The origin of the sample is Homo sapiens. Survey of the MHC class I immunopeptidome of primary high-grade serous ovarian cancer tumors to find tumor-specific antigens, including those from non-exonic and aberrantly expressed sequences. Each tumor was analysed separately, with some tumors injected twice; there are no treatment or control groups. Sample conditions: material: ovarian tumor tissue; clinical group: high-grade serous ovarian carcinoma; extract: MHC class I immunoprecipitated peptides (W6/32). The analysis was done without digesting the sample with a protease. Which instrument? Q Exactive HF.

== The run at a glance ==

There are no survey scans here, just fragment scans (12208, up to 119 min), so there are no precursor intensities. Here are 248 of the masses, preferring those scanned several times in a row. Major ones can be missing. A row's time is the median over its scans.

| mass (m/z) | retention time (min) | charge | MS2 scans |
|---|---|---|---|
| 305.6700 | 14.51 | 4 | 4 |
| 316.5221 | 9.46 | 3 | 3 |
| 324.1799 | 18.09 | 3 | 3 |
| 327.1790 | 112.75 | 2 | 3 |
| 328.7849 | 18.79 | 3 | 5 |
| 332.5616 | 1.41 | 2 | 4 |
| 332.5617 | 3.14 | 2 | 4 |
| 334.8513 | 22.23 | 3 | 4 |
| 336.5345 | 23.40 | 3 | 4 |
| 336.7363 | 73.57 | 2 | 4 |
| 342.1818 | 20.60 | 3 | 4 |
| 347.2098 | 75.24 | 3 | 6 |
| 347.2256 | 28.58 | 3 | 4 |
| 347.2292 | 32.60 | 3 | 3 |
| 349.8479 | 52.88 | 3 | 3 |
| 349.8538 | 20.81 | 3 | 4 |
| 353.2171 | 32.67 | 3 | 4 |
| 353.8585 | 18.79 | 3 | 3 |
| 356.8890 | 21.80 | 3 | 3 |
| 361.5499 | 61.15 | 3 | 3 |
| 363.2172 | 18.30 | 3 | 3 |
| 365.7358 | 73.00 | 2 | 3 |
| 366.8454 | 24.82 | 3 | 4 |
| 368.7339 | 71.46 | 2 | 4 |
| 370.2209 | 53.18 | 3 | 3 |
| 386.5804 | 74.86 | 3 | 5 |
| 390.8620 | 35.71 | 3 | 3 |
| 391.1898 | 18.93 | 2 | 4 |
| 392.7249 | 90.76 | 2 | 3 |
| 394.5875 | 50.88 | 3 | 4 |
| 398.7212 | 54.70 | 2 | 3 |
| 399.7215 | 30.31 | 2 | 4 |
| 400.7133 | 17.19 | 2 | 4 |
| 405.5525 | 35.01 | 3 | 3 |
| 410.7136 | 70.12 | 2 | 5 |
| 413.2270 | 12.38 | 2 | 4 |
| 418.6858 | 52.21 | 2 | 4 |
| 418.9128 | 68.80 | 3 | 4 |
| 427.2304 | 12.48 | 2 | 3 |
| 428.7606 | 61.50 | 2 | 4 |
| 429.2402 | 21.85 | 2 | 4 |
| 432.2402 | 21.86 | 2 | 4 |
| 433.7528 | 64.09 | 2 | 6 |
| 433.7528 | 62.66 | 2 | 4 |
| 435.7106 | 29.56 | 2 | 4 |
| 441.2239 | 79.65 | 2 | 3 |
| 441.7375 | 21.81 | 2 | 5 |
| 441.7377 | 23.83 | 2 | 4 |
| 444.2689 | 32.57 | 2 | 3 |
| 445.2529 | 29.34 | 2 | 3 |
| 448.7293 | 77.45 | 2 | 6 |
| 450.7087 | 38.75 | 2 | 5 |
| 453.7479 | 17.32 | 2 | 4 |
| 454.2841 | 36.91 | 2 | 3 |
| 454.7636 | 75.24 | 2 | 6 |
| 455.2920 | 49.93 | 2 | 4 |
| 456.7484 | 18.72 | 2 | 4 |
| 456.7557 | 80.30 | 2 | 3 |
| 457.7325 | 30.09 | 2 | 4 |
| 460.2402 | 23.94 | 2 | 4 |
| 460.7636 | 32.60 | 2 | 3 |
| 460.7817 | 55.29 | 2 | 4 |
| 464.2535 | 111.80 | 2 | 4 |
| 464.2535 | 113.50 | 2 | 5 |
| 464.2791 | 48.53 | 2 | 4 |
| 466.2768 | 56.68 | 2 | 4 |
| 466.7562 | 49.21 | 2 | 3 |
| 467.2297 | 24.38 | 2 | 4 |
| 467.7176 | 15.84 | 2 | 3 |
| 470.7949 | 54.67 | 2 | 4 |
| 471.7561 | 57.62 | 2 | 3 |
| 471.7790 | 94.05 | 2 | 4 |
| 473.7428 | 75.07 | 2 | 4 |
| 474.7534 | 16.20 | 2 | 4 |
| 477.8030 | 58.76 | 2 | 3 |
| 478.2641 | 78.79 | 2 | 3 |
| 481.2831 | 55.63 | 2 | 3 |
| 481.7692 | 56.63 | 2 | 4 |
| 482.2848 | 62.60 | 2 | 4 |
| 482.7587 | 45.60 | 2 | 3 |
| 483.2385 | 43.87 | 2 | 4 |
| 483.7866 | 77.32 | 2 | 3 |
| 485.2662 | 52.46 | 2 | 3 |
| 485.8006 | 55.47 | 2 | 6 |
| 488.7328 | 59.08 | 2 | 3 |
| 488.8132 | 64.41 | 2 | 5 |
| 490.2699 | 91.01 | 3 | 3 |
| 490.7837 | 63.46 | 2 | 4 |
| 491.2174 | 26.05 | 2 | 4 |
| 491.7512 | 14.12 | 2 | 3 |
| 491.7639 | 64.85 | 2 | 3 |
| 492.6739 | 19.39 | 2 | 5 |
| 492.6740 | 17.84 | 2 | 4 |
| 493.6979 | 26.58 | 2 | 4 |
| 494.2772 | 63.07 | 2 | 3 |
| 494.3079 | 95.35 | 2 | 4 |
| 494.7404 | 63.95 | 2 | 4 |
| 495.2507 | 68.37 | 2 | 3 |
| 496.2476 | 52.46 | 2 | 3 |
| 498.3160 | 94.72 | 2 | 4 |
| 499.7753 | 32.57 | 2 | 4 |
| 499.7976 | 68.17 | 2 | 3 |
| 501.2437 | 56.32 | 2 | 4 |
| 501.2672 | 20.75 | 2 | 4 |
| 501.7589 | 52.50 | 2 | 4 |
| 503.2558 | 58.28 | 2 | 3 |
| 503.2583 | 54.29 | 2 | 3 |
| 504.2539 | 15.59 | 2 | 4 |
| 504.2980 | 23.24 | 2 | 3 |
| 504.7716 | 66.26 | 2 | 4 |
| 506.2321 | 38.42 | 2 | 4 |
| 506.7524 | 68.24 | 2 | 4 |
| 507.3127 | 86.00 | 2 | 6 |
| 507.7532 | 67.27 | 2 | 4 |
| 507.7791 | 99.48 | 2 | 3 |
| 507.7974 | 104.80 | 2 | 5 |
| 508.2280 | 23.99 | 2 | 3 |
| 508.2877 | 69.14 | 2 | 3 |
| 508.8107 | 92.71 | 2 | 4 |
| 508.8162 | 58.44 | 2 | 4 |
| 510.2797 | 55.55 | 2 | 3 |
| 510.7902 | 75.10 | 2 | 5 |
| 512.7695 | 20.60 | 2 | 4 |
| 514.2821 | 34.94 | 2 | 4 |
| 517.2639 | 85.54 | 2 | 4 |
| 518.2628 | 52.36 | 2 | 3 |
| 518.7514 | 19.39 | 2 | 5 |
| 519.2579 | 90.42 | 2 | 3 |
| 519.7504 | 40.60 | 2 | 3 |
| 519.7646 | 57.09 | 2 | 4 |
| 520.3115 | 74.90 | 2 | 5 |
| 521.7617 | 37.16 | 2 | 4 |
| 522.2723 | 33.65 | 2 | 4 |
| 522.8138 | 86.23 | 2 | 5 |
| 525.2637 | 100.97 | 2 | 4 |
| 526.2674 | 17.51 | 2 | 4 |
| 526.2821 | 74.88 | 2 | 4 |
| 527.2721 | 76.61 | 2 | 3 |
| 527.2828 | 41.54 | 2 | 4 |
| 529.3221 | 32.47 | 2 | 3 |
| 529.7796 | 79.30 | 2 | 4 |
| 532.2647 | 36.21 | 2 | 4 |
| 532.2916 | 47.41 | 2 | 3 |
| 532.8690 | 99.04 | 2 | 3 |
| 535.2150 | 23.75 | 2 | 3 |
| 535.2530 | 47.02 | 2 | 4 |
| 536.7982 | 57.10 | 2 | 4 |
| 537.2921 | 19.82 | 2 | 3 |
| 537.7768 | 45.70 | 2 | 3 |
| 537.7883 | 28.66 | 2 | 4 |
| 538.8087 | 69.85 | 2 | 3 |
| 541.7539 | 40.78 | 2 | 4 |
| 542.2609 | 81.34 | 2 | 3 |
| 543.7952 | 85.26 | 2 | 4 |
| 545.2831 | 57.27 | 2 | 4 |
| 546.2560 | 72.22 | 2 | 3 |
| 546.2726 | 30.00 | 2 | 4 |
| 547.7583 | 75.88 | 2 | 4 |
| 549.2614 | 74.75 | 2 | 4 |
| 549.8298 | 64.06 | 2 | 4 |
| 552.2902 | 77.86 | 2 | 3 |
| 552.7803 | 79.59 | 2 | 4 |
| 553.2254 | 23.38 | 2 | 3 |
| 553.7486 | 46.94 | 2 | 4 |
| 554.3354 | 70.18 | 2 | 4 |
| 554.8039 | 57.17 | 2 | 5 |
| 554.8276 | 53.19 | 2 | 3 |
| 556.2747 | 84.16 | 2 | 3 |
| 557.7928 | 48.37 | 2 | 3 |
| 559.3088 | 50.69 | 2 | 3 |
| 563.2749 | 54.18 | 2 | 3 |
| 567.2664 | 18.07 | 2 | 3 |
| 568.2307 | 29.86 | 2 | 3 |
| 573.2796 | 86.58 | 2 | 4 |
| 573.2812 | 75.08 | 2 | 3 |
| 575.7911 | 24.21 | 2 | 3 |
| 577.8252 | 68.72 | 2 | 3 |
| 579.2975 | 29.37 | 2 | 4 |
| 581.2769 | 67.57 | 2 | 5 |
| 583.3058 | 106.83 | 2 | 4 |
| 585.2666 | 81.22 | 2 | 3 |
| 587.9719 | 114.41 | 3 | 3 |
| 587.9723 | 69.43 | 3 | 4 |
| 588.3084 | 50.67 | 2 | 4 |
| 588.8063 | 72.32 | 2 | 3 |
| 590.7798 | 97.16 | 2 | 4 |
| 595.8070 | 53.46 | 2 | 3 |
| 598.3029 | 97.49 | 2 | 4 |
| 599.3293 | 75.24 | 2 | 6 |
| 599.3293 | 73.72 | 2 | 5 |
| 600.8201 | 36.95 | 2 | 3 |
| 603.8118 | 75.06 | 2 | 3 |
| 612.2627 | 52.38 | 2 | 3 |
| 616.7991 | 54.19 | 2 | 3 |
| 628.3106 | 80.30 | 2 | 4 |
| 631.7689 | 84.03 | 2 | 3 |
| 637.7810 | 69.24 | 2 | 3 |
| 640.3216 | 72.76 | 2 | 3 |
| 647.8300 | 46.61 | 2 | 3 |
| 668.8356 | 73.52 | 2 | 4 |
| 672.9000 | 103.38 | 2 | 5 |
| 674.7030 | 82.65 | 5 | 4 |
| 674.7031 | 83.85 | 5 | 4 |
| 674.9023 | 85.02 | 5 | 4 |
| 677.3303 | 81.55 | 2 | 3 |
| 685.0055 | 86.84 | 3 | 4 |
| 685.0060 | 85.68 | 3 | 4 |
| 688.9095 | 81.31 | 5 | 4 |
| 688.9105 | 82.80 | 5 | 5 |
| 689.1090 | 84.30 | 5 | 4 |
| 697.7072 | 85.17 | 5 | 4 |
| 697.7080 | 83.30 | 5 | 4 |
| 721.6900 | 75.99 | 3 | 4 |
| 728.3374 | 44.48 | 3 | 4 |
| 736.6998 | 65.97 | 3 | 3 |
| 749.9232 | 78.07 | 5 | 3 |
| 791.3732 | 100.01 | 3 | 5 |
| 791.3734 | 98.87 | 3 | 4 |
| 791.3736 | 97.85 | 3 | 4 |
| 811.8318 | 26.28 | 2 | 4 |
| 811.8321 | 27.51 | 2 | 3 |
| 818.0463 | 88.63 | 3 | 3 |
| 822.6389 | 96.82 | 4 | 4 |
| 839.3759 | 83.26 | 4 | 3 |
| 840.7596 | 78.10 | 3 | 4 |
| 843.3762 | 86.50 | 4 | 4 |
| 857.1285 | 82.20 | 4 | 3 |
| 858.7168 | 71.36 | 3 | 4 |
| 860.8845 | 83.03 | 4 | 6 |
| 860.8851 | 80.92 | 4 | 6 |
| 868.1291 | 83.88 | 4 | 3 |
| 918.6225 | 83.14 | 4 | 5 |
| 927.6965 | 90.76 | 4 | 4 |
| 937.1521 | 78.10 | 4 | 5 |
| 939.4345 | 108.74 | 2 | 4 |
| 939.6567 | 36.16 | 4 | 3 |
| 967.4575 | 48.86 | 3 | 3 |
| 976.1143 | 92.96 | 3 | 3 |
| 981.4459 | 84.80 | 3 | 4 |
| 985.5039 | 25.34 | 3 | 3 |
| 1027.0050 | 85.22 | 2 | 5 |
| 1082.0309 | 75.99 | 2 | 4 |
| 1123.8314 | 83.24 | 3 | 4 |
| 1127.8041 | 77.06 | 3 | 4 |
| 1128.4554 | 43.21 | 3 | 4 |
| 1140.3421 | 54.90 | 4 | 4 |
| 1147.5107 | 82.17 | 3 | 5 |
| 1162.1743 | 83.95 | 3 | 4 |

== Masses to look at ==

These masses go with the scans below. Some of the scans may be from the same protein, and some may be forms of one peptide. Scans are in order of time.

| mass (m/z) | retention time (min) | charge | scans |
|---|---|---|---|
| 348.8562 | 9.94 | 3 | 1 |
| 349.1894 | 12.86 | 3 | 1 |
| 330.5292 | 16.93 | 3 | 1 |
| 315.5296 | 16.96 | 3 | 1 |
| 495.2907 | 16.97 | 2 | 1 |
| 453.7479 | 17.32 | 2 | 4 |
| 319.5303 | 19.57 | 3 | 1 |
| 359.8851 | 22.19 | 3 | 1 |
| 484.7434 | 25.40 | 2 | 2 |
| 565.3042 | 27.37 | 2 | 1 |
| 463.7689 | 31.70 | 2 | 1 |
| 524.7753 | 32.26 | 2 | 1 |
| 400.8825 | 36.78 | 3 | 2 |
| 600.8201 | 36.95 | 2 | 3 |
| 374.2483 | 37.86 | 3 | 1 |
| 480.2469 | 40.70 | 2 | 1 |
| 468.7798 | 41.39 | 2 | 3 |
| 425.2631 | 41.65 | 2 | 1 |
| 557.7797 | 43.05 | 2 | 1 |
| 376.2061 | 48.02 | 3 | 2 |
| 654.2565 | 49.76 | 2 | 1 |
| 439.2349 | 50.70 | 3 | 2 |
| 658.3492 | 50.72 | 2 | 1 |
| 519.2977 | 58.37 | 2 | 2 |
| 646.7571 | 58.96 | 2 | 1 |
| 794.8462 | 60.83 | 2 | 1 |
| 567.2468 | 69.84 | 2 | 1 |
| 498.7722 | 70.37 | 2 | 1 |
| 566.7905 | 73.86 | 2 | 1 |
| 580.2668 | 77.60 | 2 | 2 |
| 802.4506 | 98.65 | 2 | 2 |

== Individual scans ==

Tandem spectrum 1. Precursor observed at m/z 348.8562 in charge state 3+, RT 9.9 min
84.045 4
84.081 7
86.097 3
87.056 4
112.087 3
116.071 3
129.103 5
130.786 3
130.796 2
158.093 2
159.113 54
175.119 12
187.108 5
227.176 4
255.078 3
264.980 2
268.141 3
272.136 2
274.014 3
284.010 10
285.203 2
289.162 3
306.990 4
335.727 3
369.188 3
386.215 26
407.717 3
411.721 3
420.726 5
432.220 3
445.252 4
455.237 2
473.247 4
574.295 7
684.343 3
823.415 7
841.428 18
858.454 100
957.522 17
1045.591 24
Likeliest peptide: SVQRSTPNR
ID confidence: 0.98
Labelled peaks: 84.05 -> immonium Q-NH3; 87.06 -> immonium N; 112.09 -> immonium R-NH3; 158.09 -> y1-NH3; 159.11 -> a2; 175.12 -> y1; 187.11 -> b2; 272.14 -> y2-NH3; 289.16 -> y2; 369.19 -> y3-NH3; 386.22 -> y3; 420.73 -> y7-H2O^2+; 473.25 -> internal QRST; 574.30 -> y5; 841.43 -> y7-NH3; 858.45 -> y7; 957.52 -> y8

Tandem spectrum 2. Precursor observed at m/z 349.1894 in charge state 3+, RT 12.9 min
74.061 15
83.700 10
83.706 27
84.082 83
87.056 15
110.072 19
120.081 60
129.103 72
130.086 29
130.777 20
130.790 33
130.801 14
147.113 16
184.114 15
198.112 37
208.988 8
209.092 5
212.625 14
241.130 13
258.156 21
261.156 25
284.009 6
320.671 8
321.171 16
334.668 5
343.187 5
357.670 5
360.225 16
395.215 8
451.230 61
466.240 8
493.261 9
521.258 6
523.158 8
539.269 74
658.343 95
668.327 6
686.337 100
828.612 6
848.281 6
Likeliest peptide: TRHGSFVNK
ID confidence: 0.99
Labelled peaks: 74.06 -> y1^2+; 84.08 -> immonium K-NH3; 87.06 -> immonium N; 110.07 -> immonium H; 120.08 -> immonium F; 129.10 -> y1-H2O; 130.09 -> y1-NH3; 147.11 -> y1; 198.11 -> b3^2+; 241.13 -> b2-NH3; 258.16 -> b2; 261.16 -> y2; 334.67 -> b6-H2O^2+; 343.19 -> precursor-H2O^3+; 360.23 -> y3; 395.22 -> b3; 521.26 -> b5-H2O; 539.27 -> b5; 658.34 -> a6; 668.33 -> b6-H2O; 686.34 -> b6

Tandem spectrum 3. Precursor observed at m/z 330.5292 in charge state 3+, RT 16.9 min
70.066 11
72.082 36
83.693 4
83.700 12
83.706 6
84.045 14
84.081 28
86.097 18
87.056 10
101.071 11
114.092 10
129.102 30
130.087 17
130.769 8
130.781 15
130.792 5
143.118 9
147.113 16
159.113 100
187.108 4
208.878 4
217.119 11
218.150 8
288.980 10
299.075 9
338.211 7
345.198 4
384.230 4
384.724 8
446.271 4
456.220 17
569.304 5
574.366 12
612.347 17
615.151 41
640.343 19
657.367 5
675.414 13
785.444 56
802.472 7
Likeliest peptide: SVQTSRLAK
ID confidence: 0.99
Labelled peaks: 72.08 -> immonium V; 84.05 -> immonium Q-NH3; 84.08 -> immonium K-NH3; 86.10 -> immonium L/I; 101.07 -> immonium Q; 129.10 -> y1-H2O; 130.09 -> y1-NH3; 147.11 -> y1; 159.11 -> a2; 187.11 -> b2; 218.15 -> y2; 338.21 -> y6^2+; 574.37 -> y5; 675.41 -> y6

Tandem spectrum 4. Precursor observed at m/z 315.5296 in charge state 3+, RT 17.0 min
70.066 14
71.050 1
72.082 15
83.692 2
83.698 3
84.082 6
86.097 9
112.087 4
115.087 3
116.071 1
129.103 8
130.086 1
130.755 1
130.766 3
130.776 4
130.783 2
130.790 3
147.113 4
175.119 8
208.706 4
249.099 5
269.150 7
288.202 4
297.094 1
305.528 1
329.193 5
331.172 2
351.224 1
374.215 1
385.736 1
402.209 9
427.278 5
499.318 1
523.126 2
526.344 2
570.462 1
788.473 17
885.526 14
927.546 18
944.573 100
Likeliest peptide: RSSAVRLR
ID confidence: 0.98
Labelled peaks: 72.08 -> immonium V; 86.10 -> immonium L/I; 112.09 -> immonium R-NH3; 175.12 -> y1; 288.20 -> y2; 329.19 -> b6^2+; 331.17 -> b3; 351.22 -> y6^2+; 374.22 -> a4; 385.74 -> b7^2+; 402.21 -> b4; 427.28 -> y3-NH3; 526.34 -> y4-NH3; 788.47 -> y7; 944.57 -> precursor

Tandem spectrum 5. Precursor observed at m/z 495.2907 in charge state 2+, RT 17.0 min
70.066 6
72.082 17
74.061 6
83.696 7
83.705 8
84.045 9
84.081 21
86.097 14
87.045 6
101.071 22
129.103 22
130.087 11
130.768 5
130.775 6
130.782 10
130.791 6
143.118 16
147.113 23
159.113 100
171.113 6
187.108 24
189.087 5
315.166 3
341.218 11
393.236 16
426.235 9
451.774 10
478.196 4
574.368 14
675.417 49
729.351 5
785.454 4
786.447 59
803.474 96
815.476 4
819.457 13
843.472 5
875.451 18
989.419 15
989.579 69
Same neutral mass as scan 3, at another charge and at about the same time. The peaks in common include that scan's b2, y1, y5 and y6.
Likeliest peptide: SVQTSRLAK
ID confidence: 0.99
Labelled peaks: 72.08 -> immonium V; 74.06 -> immonium T; 84.05 -> immonium Q-NH3; 84.08 -> immonium K-NH3; 86.10 -> immonium L/I; 101.07 -> immonium Q; 129.10 -> y1-H2O; 130.09 -> y1-NH3; 147.11 -> y1; 159.11 -> a2; 187.11 -> b2; 189.09 -> internal TS; 315.17 -> b3; 393.24 -> y7-H2O^2+; 451.77 -> y8^2+; 574.37 -> y5; 675.42 -> y6; 786.45 -> y7-NH3; 803.47 -> y7; 815.48 -> a8; 843.47 -> b8; 989.58 -> precursor

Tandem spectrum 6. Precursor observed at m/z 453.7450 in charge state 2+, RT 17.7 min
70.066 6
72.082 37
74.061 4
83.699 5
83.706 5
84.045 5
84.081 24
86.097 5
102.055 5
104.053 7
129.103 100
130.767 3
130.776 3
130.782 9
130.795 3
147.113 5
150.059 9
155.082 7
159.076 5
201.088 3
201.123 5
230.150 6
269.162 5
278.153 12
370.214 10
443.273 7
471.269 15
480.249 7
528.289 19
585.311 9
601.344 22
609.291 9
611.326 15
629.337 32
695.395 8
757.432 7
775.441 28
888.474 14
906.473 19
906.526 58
Likeliest peptide: GRSAVGTKM
ID confidence: 0.99
Labelled peaks: 72.08 -> immonium V; 74.06 -> immonium T; 84.08 -> immonium K-NH3; 104.05 -> immonium M; 150.06 -> y1; 278.15 -> y2; 370.21 -> b8-H2O^2+; 443.27 -> a5; 471.27 -> b5; 528.29 -> b6; 601.34 -> a7; 611.33 -> b7-H2O; 629.34 -> b7; 757.43 -> b8

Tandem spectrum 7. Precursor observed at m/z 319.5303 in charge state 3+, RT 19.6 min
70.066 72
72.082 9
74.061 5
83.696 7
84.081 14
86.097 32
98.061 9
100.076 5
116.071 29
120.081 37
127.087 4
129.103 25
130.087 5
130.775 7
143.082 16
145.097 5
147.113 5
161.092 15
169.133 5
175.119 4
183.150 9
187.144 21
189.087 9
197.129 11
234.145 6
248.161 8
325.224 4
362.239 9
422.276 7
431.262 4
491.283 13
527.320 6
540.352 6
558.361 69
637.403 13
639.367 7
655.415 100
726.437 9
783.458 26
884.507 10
Likeliest peptide: STLPPVKSK
ID confidence: 0.99
Labelled peaks: 70.07 -> immonium P; 72.08 -> immonium V; 74.06 -> y1^2+; 84.08 -> immonium K-NH3; 86.10 -> immonium L/I; 129.10 -> y1-H2O; 130.09 -> y1-NH3; 147.11 -> y1; 161.09 -> a2; 169.13 -> internal PV-CO; 189.09 -> b2; 197.13 -> internal PV; 234.15 -> y2; 325.22 -> internal PVK; 362.24 -> y3; 422.28 -> internal PPVK; 540.35 -> y5-H2O; 558.36 -> y5; 637.40 -> y6-H2O; 655.42 -> y6

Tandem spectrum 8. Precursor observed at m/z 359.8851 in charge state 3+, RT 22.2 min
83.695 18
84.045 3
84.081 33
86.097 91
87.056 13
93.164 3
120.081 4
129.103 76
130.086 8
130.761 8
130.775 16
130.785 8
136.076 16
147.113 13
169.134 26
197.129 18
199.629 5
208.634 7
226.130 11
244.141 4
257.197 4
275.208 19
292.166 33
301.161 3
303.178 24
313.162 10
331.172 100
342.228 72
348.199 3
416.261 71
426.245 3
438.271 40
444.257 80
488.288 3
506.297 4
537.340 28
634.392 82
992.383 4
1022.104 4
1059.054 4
Likeliest peptide: RSSIPVYKK
ID confidence: 0.99
Labelled peaks: 84.08 -> immonium K-NH3; 86.10 -> immonium L/I; 129.10 -> y1-H2O; 130.09 -> y1-NH3; 136.08 -> immonium Y; 147.11 -> y1; 169.13 -> internal PV-CO; 197.13 -> internal PV; 226.13 -> b2-H2O; 244.14 -> b2; 257.20 -> y2-H2O; 275.21 -> y2; 292.17 -> internal YK; 303.18 -> a3; 313.16 -> b3-H2O; 331.17 -> b3; 416.26 -> a4; 426.25 -> b4-H2O; 438.27 -> y3; 444.26 -> b4; 488.29 -> internal PVYK; 537.34 -> y4; 634.39 -> y5

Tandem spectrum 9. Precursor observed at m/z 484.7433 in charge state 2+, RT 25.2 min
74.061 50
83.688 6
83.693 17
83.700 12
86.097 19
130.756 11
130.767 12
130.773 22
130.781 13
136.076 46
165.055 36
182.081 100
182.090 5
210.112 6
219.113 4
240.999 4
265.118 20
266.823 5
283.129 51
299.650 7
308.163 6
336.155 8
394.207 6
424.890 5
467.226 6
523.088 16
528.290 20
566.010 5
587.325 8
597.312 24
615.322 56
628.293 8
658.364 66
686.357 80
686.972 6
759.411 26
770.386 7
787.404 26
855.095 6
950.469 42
Likeliest peptide: GRISNSATY
ID confidence: 0.99
Labelled peaks: 74.06 -> immonium T; 86.10 -> immonium L/I; 136.08 -> immonium Y; 182.08 -> y1; 265.12 -> y2-H2O; 283.13 -> y2; 299.65 -> b6-NH3^2+; 308.16 -> b6^2+; 336.16 -> y3-H2O; 394.21 -> b8^2+; 528.29 -> b5; 587.33 -> a6; 597.31 -> b6-H2O; 615.32 -> b6; 658.36 -> a7; 686.36 -> b7; 759.41 -> a8; 770.39 -> b8-NH3; 787.40 -> b8

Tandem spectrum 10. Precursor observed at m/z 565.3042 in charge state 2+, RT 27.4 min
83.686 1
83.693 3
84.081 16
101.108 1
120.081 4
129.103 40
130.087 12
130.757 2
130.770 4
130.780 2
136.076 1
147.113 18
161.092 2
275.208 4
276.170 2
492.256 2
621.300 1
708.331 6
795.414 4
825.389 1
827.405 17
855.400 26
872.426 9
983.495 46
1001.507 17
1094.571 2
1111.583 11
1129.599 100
Likeliest peptide: STFRESFKK
ID confidence: 0.99
Labelled peaks: 84.08 -> immonium K-NH3; 101.11 -> immonium K; 120.08 -> immonium F; 129.10 -> y1-H2O; 130.09 -> y1-NH3; 147.11 -> y1; 161.09 -> a2; 275.21 -> y2; 492.26 -> b4; 621.30 -> b5; 708.33 -> b6; 827.41 -> a7; 855.40 -> b7; 983.50 -> b8; 1129.60 -> precursor

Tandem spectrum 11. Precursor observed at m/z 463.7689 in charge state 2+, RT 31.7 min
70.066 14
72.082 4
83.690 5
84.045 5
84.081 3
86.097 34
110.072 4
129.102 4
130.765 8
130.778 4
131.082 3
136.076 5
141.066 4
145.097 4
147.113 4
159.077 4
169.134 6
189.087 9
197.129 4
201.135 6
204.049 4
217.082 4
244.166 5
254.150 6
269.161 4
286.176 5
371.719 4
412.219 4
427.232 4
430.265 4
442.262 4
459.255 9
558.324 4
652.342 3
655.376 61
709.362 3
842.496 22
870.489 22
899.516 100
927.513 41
Likeliest peptide: GTLPVSQPK
ID confidence: 0.99
Labelled peaks: 70.07 -> immonium P; 72.08 -> immonium V; 84.05 -> immonium Q-NH3; 84.08 -> immonium K-NH3; 86.10 -> immonium L/I; 129.10 -> y1-H2O; 131.08 -> a2; 141.07 -> b2-H2O; 147.11 -> y1; 159.08 -> b2; 244.17 -> y2; 254.15 -> b3-H2O; 412.22 -> internal PVSQ; 459.26 -> y4; 558.32 -> y5; 655.38 -> y6

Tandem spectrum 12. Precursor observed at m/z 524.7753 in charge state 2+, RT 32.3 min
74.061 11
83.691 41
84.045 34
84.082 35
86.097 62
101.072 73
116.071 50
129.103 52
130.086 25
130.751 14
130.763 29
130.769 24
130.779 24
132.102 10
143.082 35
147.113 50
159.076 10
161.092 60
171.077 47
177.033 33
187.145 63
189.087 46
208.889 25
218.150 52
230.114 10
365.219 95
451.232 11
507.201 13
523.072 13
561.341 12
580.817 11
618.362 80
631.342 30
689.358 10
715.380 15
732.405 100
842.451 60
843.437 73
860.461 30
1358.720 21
Likeliest peptide: STQNGPVFAK
ID confidence: 0.99
Labelled peaks: 74.06 -> immonium T; 84.05 -> immonium Q-NH3; 84.08 -> immonium K-NH3; 101.07 -> immonium Q; 129.10 -> y1-H2O; 130.09 -> y1-NH3; 147.11 -> y1; 161.09 -> a2; 171.08 -> b2-H2O; 189.09 -> b2; 218.15 -> y2; 230.11 -> internal TQ; 365.22 -> y3; 561.34 -> y5; 618.36 -> y6; 715.38 -> y7-NH3; 732.41 -> y7; 843.44 -> y8-NH3; 860.46 -> y8

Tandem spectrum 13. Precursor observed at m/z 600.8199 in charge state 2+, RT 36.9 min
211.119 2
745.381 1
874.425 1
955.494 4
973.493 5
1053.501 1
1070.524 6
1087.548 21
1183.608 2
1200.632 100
Likeliest peptide: ARVEVERDNL
ID confidence: 0.90
Labelled peaks: 211.12 -> b2-NH3; 745.38 -> y6; 874.43 -> y7; 955.49 -> b8; 973.49 -> y8; 1200.63 -> precursor

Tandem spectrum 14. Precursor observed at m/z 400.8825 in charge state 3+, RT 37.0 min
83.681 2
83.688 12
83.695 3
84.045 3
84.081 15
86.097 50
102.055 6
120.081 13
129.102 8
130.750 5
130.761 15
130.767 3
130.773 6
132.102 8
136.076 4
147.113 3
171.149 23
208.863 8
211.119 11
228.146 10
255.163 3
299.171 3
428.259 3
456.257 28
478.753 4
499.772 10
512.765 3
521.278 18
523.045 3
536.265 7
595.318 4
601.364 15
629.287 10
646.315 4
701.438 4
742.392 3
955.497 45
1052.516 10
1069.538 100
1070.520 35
Likeliest peptide: ARVEVERDNL
ID confidence: 0.99
Labelled peaks: 84.05 -> immonium E-H2O; 86.10 -> immonium L/I; 102.06 -> immonium E; 132.10 -> y1; 211.12 -> b2-NH3; 228.15 -> b2; 428.26 -> a4; 456.26 -> b4; 629.29 -> y5-NH3; 646.32 -> y5; 955.50 -> b8; 1052.52 -> b9-NH3; 1069.54 -> b9

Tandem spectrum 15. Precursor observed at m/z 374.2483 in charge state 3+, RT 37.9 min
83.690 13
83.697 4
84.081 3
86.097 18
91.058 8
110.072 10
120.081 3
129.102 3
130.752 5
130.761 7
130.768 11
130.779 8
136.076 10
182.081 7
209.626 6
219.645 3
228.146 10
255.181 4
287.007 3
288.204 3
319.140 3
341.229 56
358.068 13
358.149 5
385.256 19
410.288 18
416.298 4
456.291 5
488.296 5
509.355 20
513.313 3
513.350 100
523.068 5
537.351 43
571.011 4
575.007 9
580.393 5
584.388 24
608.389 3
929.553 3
Likeliest peptide: ARLPVAPLRK
ID confidence: 0.99
Labelled peaks: 84.08 -> immonium K-NH3; 86.10 -> immonium L/I; 129.10 -> y1-H2O; 219.65 -> b4^2+; 228.15 -> b2; 341.23 -> b3; 416.30 -> y3; 509.36 -> a5; 513.35 -> y4; 537.35 -> b5; 580.39 -> a6; 584.39 -> y5; 608.39 -> b6

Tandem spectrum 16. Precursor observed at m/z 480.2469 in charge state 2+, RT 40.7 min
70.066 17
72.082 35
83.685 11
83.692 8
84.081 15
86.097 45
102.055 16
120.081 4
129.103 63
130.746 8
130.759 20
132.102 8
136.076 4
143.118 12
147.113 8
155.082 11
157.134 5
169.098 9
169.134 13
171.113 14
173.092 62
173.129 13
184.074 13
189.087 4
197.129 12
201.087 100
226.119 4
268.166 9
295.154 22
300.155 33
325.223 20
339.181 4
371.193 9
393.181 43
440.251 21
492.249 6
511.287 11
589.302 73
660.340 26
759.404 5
Likeliest peptide: AEVAPVKDM
ID confidence: 0.99
Labelled peaks: 70.07 -> immonium P; 72.08 -> immonium V; 84.08 -> immonium K-NH3; 102.06 -> immonium E; 143.12 -> internal VA-CO; 169.10 -> internal AP; 169.13 -> internal PV-CO; 171.11 -> internal VA; 173.09 -> a2; 197.13 -> internal PV; 201.09 -> b2; 268.17 -> internal VAP; 295.15 -> y5^2+; 300.16 -> b3; 325.22 -> internal PVK; 371.19 -> b4; 393.18 -> y3; 440.25 -> internal PVKD; 492.25 -> y4; 589.30 -> y5; 660.34 -> y6; 759.40 -> y7

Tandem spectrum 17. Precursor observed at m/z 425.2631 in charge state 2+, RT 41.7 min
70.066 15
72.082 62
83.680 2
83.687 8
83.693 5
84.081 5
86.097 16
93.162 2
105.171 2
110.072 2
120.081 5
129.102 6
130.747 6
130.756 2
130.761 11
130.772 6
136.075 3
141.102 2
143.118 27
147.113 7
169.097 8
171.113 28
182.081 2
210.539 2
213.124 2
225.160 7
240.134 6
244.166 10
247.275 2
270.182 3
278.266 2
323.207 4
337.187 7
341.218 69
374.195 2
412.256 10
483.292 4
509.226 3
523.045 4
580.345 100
Likeliest peptide: GLVPAAPPK
ID confidence: 0.99
Labelled peaks: 70.07 -> immonium P; 72.08 -> immonium V; 84.08 -> immonium K-NH3; 86.10 -> immonium L/I; 129.10 -> y1-H2O; 141.10 -> internal PA-CO; 143.12 -> a2; 147.11 -> y1; 169.10 -> internal PA; 171.11 -> b2; 240.13 -> internal PAA; 244.17 -> y2; 270.18 -> b3; 323.21 -> y3-H2O; 337.19 -> internal PAAP; 341.22 -> y3; 412.26 -> y4; 483.29 -> y5; 580.35 -> y6

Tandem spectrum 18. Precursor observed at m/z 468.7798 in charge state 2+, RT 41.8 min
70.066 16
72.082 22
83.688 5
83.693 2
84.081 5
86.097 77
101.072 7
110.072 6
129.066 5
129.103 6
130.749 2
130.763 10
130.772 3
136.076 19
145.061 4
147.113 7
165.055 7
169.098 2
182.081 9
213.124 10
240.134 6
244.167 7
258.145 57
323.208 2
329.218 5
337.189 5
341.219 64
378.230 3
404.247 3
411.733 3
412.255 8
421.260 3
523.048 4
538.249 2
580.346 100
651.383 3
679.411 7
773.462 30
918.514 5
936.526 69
Against scan 17, this peptide measures about 87.03 Da heavier. Recurring here: scan 17's y1, y2, y3, y4 and y6. Shifted by that mass: that scan's b2 to 258.15 (b3 here).
Likeliest peptide: SGLVPAAPPK
ID confidence: 0.99
Labelled peaks: 70.07 -> immonium P; 72.08 -> immonium V; 84.08 -> immonium K-NH3; 86.10 -> immonium L/I; 129.10 -> y1-H2O; 145.06 -> b2; 147.11 -> y1; 169.10 -> internal PA; 240.13 -> b3-H2O; 244.17 -> y2; 258.15 -> b3; 323.21 -> y3-H2O; 337.19 -> internal PAAP; 341.22 -> y3; 412.26 -> y4; 580.35 -> y6; 679.41 -> y7

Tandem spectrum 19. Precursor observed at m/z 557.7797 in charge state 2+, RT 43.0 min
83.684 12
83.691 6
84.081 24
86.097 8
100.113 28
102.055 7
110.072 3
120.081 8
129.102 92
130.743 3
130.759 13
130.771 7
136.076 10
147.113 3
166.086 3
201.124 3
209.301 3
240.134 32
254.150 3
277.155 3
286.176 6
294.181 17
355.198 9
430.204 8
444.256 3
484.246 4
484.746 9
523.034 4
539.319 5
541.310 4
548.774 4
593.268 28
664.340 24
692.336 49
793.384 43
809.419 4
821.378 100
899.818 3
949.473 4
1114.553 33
Likeliest peptide: GRSEYVEKF
ID confidence: 0.99
Labelled peaks: 84.08 -> immonium K-NH3; 102.06 -> immonium E; 120.08 -> immonium F; 136.08 -> immonium Y; 166.09 -> y1; 277.16 -> y2-NH3; 294.18 -> y2; 430.20 -> b4; 548.77 -> precursor-H2O^2+; 593.27 -> b5; 664.34 -> a6; 692.34 -> b6; 793.38 -> a7; 821.38 -> b7; 949.47 -> b8; 1114.55 -> precursor

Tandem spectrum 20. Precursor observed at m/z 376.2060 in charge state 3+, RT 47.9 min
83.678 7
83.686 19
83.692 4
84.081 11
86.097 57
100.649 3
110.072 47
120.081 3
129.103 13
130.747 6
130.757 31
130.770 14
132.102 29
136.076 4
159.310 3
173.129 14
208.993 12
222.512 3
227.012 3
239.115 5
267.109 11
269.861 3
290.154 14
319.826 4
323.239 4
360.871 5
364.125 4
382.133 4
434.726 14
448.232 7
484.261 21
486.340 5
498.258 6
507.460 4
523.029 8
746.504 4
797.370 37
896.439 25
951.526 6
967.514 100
Likeliest peptide: HEDKMRVVL
ID confidence: 0.99
Labelled peaks: 84.08 -> immonium K-NH3; 86.10 -> immonium L/I; 110.07 -> immonium H; 132.10 -> y1; 239.12 -> a2; 267.11 -> b2; 364.13 -> b3-H2O; 382.13 -> b3; 486.34 -> y4; 498.26 -> b8^2+; 797.37 -> b6; 896.44 -> b7

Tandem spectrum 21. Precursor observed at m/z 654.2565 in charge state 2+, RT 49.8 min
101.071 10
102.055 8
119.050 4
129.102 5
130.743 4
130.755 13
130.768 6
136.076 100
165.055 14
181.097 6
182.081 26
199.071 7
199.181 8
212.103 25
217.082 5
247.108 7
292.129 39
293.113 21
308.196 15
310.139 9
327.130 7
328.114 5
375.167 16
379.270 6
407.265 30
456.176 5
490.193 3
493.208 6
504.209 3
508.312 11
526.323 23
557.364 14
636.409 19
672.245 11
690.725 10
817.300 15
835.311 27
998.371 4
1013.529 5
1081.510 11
Likeliest peptide: ESEDPNYYQY
ID confidence: 0.99
Labelled peaks: 101.07 -> immonium Q; 102.06 -> a1; 136.08 -> immonium Y; 182.08 -> y1; 199.07 -> b2-H2O; 212.10 -> internal PN; 217.08 -> b2; 292.13 -> y2-H2O; 293.11 -> y2-NH3; 310.14 -> y2; 327.13 -> internal DPN; 328.11 -> b3-H2O; 375.17 -> internal PNY; 456.18 -> y3-NH3; 490.19 -> internal DPNY; 672.25 -> b6; 817.30 -> b7-H2O; 835.31 -> b7; 998.37 -> b8

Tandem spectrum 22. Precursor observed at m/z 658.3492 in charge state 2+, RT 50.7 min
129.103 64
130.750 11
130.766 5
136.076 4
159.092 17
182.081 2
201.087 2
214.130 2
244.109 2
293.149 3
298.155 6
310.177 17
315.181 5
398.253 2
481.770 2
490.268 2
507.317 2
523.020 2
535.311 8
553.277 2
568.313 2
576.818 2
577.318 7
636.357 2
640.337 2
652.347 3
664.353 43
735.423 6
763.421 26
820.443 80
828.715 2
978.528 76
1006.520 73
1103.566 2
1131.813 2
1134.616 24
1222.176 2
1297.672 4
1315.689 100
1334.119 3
Likeliest peptide: GRLAHEVGWKY
ID confidence: 0.99
Labelled peaks: 136.08 -> immonium Y; 159.09 -> immonium W; 182.08 -> y1; 214.13 -> b2; 244.11 -> internal GW; 293.15 -> y2-NH3; 310.18 -> y2; 315.18 -> internal WK; 398.25 -> b4; 507.32 -> a5; 535.31 -> b5; 553.28 -> y4; 636.36 -> a6; 652.35 -> y5; 664.35 -> b6; 735.42 -> a7; 763.42 -> b7; 820.44 -> b8; 978.53 -> a9; 1006.52 -> b9; 1134.62 -> b10; 1315.69 -> precursor

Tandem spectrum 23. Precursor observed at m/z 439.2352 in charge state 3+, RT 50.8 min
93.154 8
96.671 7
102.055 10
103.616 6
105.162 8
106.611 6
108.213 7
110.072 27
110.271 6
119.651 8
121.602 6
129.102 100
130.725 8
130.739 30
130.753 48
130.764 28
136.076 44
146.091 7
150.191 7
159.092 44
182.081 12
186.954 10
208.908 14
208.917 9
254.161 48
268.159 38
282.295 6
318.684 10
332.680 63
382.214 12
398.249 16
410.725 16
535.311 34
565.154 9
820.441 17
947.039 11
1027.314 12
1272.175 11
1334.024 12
Same neutral mass as scan 22, in a different charge state and at about the same time. Recurring here: scan 22's b4, b5, b8 and y1.
Likeliest peptide: GRLAHEVGWKY
ID confidence: 0.99
Labelled peaks: 102.06 -> immonium E; 110.07 -> immonium H; 136.08 -> immonium Y; 159.09 -> immonium W; 182.08 -> y1; 268.16 -> b5^2+; 332.68 -> b6^2+; 382.21 -> b7^2+; 398.25 -> b4; 410.73 -> b8^2+; 535.31 -> b5; 820.44 -> b8

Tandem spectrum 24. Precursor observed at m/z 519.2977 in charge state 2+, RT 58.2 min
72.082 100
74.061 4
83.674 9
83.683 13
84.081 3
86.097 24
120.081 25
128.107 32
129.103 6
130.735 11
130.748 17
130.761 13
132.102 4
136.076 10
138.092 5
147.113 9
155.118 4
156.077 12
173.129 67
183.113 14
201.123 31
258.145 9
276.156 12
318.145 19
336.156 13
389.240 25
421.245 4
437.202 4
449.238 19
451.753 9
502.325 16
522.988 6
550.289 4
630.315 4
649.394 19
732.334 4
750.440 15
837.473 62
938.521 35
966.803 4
Likeliest peptide: VTSTFIIEK
ID confidence: 0.99
Labelled peaks: 72.08 -> immonium V; 74.06 -> immonium T; 84.08 -> immonium K-NH3; 86.10 -> immonium L/I; 120.08 -> immonium F; 129.10 -> y1-H2O; 147.11 -> y1; 173.13 -> a2; 183.11 -> b2-H2O; 201.12 -> b2; 258.15 -> y2-H2O; 276.16 -> y2; 318.15 -> internal STF-H2O; 336.16 -> internal STF; 389.24 -> y3; 437.20 -> internal TSTF; 449.24 -> internal STFI; 502.33 -> y4; 649.39 -> y5; 750.44 -> y6; 837.47 -> y7; 938.52 -> y8

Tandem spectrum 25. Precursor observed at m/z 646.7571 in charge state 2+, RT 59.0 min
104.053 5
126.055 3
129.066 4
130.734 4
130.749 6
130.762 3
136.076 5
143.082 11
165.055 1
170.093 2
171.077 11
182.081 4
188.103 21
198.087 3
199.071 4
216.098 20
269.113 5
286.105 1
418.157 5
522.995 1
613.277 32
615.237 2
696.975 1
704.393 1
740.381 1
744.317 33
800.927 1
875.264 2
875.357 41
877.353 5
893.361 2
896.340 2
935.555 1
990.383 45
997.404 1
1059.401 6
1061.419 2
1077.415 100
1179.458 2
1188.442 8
Likeliest peptide: NTSDMMGRMSY
ID confidence: 0.99
Labelled peaks: 104.05 -> immonium M; 136.08 -> immonium Y; 182.08 -> y1; 188.10 -> a2; 198.09 -> b2-H2O; 199.07 -> b2-NH3; 216.10 -> b2; 269.11 -> y2; 286.11 -> b3-NH3; 418.16 -> b4; 613.28 -> y5; 744.32 -> y6; 875.36 -> y7; 893.36 -> b8; 990.38 -> y8; 1059.40 -> y9-H2O; 1077.42 -> y9

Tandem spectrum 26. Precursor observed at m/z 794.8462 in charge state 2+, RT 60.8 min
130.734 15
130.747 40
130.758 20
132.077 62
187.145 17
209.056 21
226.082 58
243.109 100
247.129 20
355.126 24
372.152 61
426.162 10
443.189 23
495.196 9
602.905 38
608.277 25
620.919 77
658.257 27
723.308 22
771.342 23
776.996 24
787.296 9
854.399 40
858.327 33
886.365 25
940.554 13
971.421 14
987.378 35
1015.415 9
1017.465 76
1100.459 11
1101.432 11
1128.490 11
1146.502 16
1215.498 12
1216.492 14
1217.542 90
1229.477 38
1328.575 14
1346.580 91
Likeliest peptide: NQEAEYGGHDQIDL
ID confidence: 0.99
Labelled peaks: 226.08 -> b2-NH3; 243.11 -> b2; 247.13 -> y2; 355.13 -> b3-NH3; 372.15 -> b3; 426.16 -> b4-NH3; 443.19 -> b4; 854.40 -> y8; 1017.47 -> y9; 1101.43 -> b10; 1128.49 -> y10-H2O; 1146.50 -> y10; 1217.54 -> y11; 1229.48 -> b11; 1328.58 -> y12-H2O; 1346.58 -> y12

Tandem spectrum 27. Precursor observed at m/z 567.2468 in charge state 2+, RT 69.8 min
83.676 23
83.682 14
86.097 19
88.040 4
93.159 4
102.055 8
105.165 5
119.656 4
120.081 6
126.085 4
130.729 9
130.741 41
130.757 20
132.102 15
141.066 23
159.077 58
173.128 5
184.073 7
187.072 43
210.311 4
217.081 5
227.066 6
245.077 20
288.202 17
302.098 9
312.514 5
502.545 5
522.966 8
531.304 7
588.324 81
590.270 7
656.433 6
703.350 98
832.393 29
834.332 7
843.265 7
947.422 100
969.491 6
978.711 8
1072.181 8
Likeliest peptide: GEDEDGGWRL
ID confidence: 0.99
Labelled peaks: 86.10 -> immonium L/I; 88.04 -> immonium D; 102.06 -> immonium E; 132.10 -> y1; 159.08 -> a2; 187.07 -> b2; 217.08 -> internal ED-CO; 227.07 -> internal ED-H2O; 245.08 -> internal ED; 288.20 -> y2; 302.10 -> b3; 531.30 -> y4; 588.32 -> y5; 703.35 -> y6; 832.39 -> y7; 947.42 -> y8

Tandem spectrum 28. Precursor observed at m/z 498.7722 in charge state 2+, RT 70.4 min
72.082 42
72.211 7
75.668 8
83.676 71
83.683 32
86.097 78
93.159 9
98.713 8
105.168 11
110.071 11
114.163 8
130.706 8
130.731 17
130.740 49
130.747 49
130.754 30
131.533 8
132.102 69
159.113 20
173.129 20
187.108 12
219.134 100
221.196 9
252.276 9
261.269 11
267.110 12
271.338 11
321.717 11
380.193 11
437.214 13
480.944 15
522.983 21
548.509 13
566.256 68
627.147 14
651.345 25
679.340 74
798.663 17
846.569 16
Likeliest peptide: LEHEGLVSL
ID confidence: 0.90
Labelled peaks: 72.08 -> immonium V; 86.10 -> immonium L/I; 110.07 -> immonium H; 132.10 -> y1; 159.11 -> internal VS-CO; 187.11 -> internal VS; 219.13 -> y2; 267.11 -> internal EH; 380.19 -> b3; 437.21 -> internal HEGL; 566.26 -> b5; 651.35 -> a6; 679.34 -> b6

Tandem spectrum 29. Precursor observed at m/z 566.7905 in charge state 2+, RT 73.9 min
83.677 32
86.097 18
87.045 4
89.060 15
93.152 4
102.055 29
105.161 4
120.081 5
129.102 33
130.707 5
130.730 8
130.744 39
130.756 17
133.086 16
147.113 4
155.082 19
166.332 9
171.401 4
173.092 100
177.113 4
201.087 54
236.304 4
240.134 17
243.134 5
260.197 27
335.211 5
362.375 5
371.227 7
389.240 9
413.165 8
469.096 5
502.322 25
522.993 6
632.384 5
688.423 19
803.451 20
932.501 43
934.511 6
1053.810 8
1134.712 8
Likeliest peptide: AEEDSVLEKL
ID confidence: 0.99
Labelled peaks: 86.10 -> immonium L/I; 102.06 -> immonium E; 173.09 -> a2; 201.09 -> b2; 243.13 -> internal LE; 260.20 -> y2; 371.23 -> y3-H2O; 389.24 -> y3; 502.32 -> y4; 688.42 -> y6; 803.45 -> y7; 932.50 -> y8

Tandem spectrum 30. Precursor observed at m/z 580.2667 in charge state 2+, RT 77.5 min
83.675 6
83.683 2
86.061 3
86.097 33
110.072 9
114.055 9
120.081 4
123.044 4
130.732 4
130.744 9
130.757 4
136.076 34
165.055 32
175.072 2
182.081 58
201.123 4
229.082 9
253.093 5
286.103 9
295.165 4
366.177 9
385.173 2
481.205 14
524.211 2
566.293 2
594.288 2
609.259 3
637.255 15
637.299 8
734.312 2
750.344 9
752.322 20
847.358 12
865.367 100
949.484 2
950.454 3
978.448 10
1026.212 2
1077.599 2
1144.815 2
Likeliest peptide: (ac)-ADGVDHIDIY
ID confidence: 0.99
Labelled peaks: 86.06 -> a1; 86.10 -> immonium L/I; 110.07 -> immonium H; 114.06 -> b1; 136.08 -> immonium Y; 182.08 -> y1; 229.08 -> b2; 253.09 -> internal DH; 286.10 -> b3; 295.17 -> y2; 366.18 -> internal DHI; 385.17 -> b4; 481.21 -> internal DHID; 609.26 -> a6; 637.26 -> b6; 750.34 -> b7; 847.36 -> b8-H2O; 865.37 -> b8; 950.45 -> a9; 978.45 -> b9

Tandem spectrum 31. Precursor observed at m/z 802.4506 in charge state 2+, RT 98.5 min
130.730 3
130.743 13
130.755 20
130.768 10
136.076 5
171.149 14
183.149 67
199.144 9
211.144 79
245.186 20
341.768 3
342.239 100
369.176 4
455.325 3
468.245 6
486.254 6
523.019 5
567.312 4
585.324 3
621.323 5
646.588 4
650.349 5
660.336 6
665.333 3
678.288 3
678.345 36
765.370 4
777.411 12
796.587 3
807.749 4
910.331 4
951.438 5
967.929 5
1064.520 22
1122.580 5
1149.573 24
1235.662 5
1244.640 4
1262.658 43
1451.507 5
Likeliest peptide: VVGETVGKTDYIPLL
ID confidence: 0.90
Labelled peaks: 136.08 -> immonium Y; 171.15 -> a2; 183.15 -> internal IP-CO; 199.14 -> b2; 211.14 -> internal IP; 245.19 -> y2; 342.24 -> y3; 455.33 -> y4; 468.25 -> b5-H2O; 486.25 -> b5; 567.31 -> b6-H2O; 585.32 -> b6; 1149.57 -> b11; 1244.64 -> b12-H2O; 1262.66 -> b12

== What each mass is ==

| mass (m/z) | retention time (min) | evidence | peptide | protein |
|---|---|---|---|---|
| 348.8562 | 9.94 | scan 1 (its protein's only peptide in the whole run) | SVQRSTPNR | CAMSAP2 (rests on one peptide) |
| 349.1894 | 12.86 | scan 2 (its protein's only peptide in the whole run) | TRHGSFVNK | SHC1 (rests on one peptide) |
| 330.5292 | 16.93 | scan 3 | SVQTSRLAK | C1S |
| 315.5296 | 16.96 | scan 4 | RSSAVRLR | VIM |
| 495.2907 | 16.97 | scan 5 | SVQTSRLAK | C1S |
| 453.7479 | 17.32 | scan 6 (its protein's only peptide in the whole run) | GRSAVGTKM | ZMYM3 (rests on one peptide) |
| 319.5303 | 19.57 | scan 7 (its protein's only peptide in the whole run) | STLPPVKSK | ARFGEF1 (rests on one peptide) |
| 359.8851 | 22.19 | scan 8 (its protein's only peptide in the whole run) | RSSIPVYKK | SEL1L3 (rests on one peptide) |
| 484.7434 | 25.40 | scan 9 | GRISNSATY | PDLIM5 |
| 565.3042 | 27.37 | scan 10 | STFRESFKK | SP100 |
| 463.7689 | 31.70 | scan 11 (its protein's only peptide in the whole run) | GTLPVSQPK | USP10 (rests on one peptide) |
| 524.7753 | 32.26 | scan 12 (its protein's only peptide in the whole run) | STQNGPVFAK | CRKL (rests on one peptide) |
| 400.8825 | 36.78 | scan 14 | ARVEVERDNL | VIM |
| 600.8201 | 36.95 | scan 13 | ARVEVERDNL | VIM |
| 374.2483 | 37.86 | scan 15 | ARLPVAPLRK | C1S |
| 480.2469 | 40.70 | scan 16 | AEVAPVKDM | MAP4 |
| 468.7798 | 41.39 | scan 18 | SGLVPAAPPK | MAP4 |
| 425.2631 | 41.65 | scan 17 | GLVPAAPPK | MAP4 |
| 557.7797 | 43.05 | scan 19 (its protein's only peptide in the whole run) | GRSEYVEKF | RAD50 (rests on one peptide) |
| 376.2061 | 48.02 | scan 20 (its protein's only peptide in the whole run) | HEDKMRVVL | EHD3 (rests on one peptide) |
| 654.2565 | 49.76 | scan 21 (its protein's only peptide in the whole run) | ESEDPNYYQY | GTF2IRD2 (or a close relative) (rests on one peptide) |
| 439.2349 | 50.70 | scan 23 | GRLAHEVGWKY | RPL13A |
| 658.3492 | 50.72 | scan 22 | GRLAHEVGWKY | RPL13A |
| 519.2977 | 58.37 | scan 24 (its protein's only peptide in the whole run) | VTSTFIIEK | STAT5A (or a close relative) (rests on one peptide) |
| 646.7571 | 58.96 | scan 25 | NTSDMMGRMSY | ARID1A |
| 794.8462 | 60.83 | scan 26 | NQEAEYGGHDQIDL | CPSF6 |
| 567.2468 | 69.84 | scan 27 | GEDEDGGWRL | GIGYF2 |
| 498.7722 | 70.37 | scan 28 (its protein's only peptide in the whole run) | LEHEGLVSL | PARP10 (rests on one peptide) |
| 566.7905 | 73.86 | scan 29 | AEEDSVLEKL | MAP4 |
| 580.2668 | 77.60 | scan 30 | (ac)-ADGVDHIDIY | CPSF6 |
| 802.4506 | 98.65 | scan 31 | VVGETVGKTDYIPLL | MAP4 |

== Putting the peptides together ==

- Scans 3, 5 and 15: 2 peptides of Complement C1s subcomponent (C1S, P09871). These scans cover residues 491-499 and 585-594 of its 688 residues.
- Scans 4, 13 and 14: 2 peptides of Vimentin (VIM, P08670). These scans cover residues 64-71 and 169-178 of its 466 residues.
- Scans 16, 17, 18, 29 and 31: 5 peptides of Microtubule-associated protein 4 (MAP4, P27816). These scans cover residues 37-51, 470-478, 639-648 and 745-754 of its 1152 residues.
- Scans 26 and 30: 2 peptides of Cleavage and polyadenylation specificity factor subunit 6 (CPSF6, Q16630). These scans cover residues 2-11 and 19-32 of its 551 residues.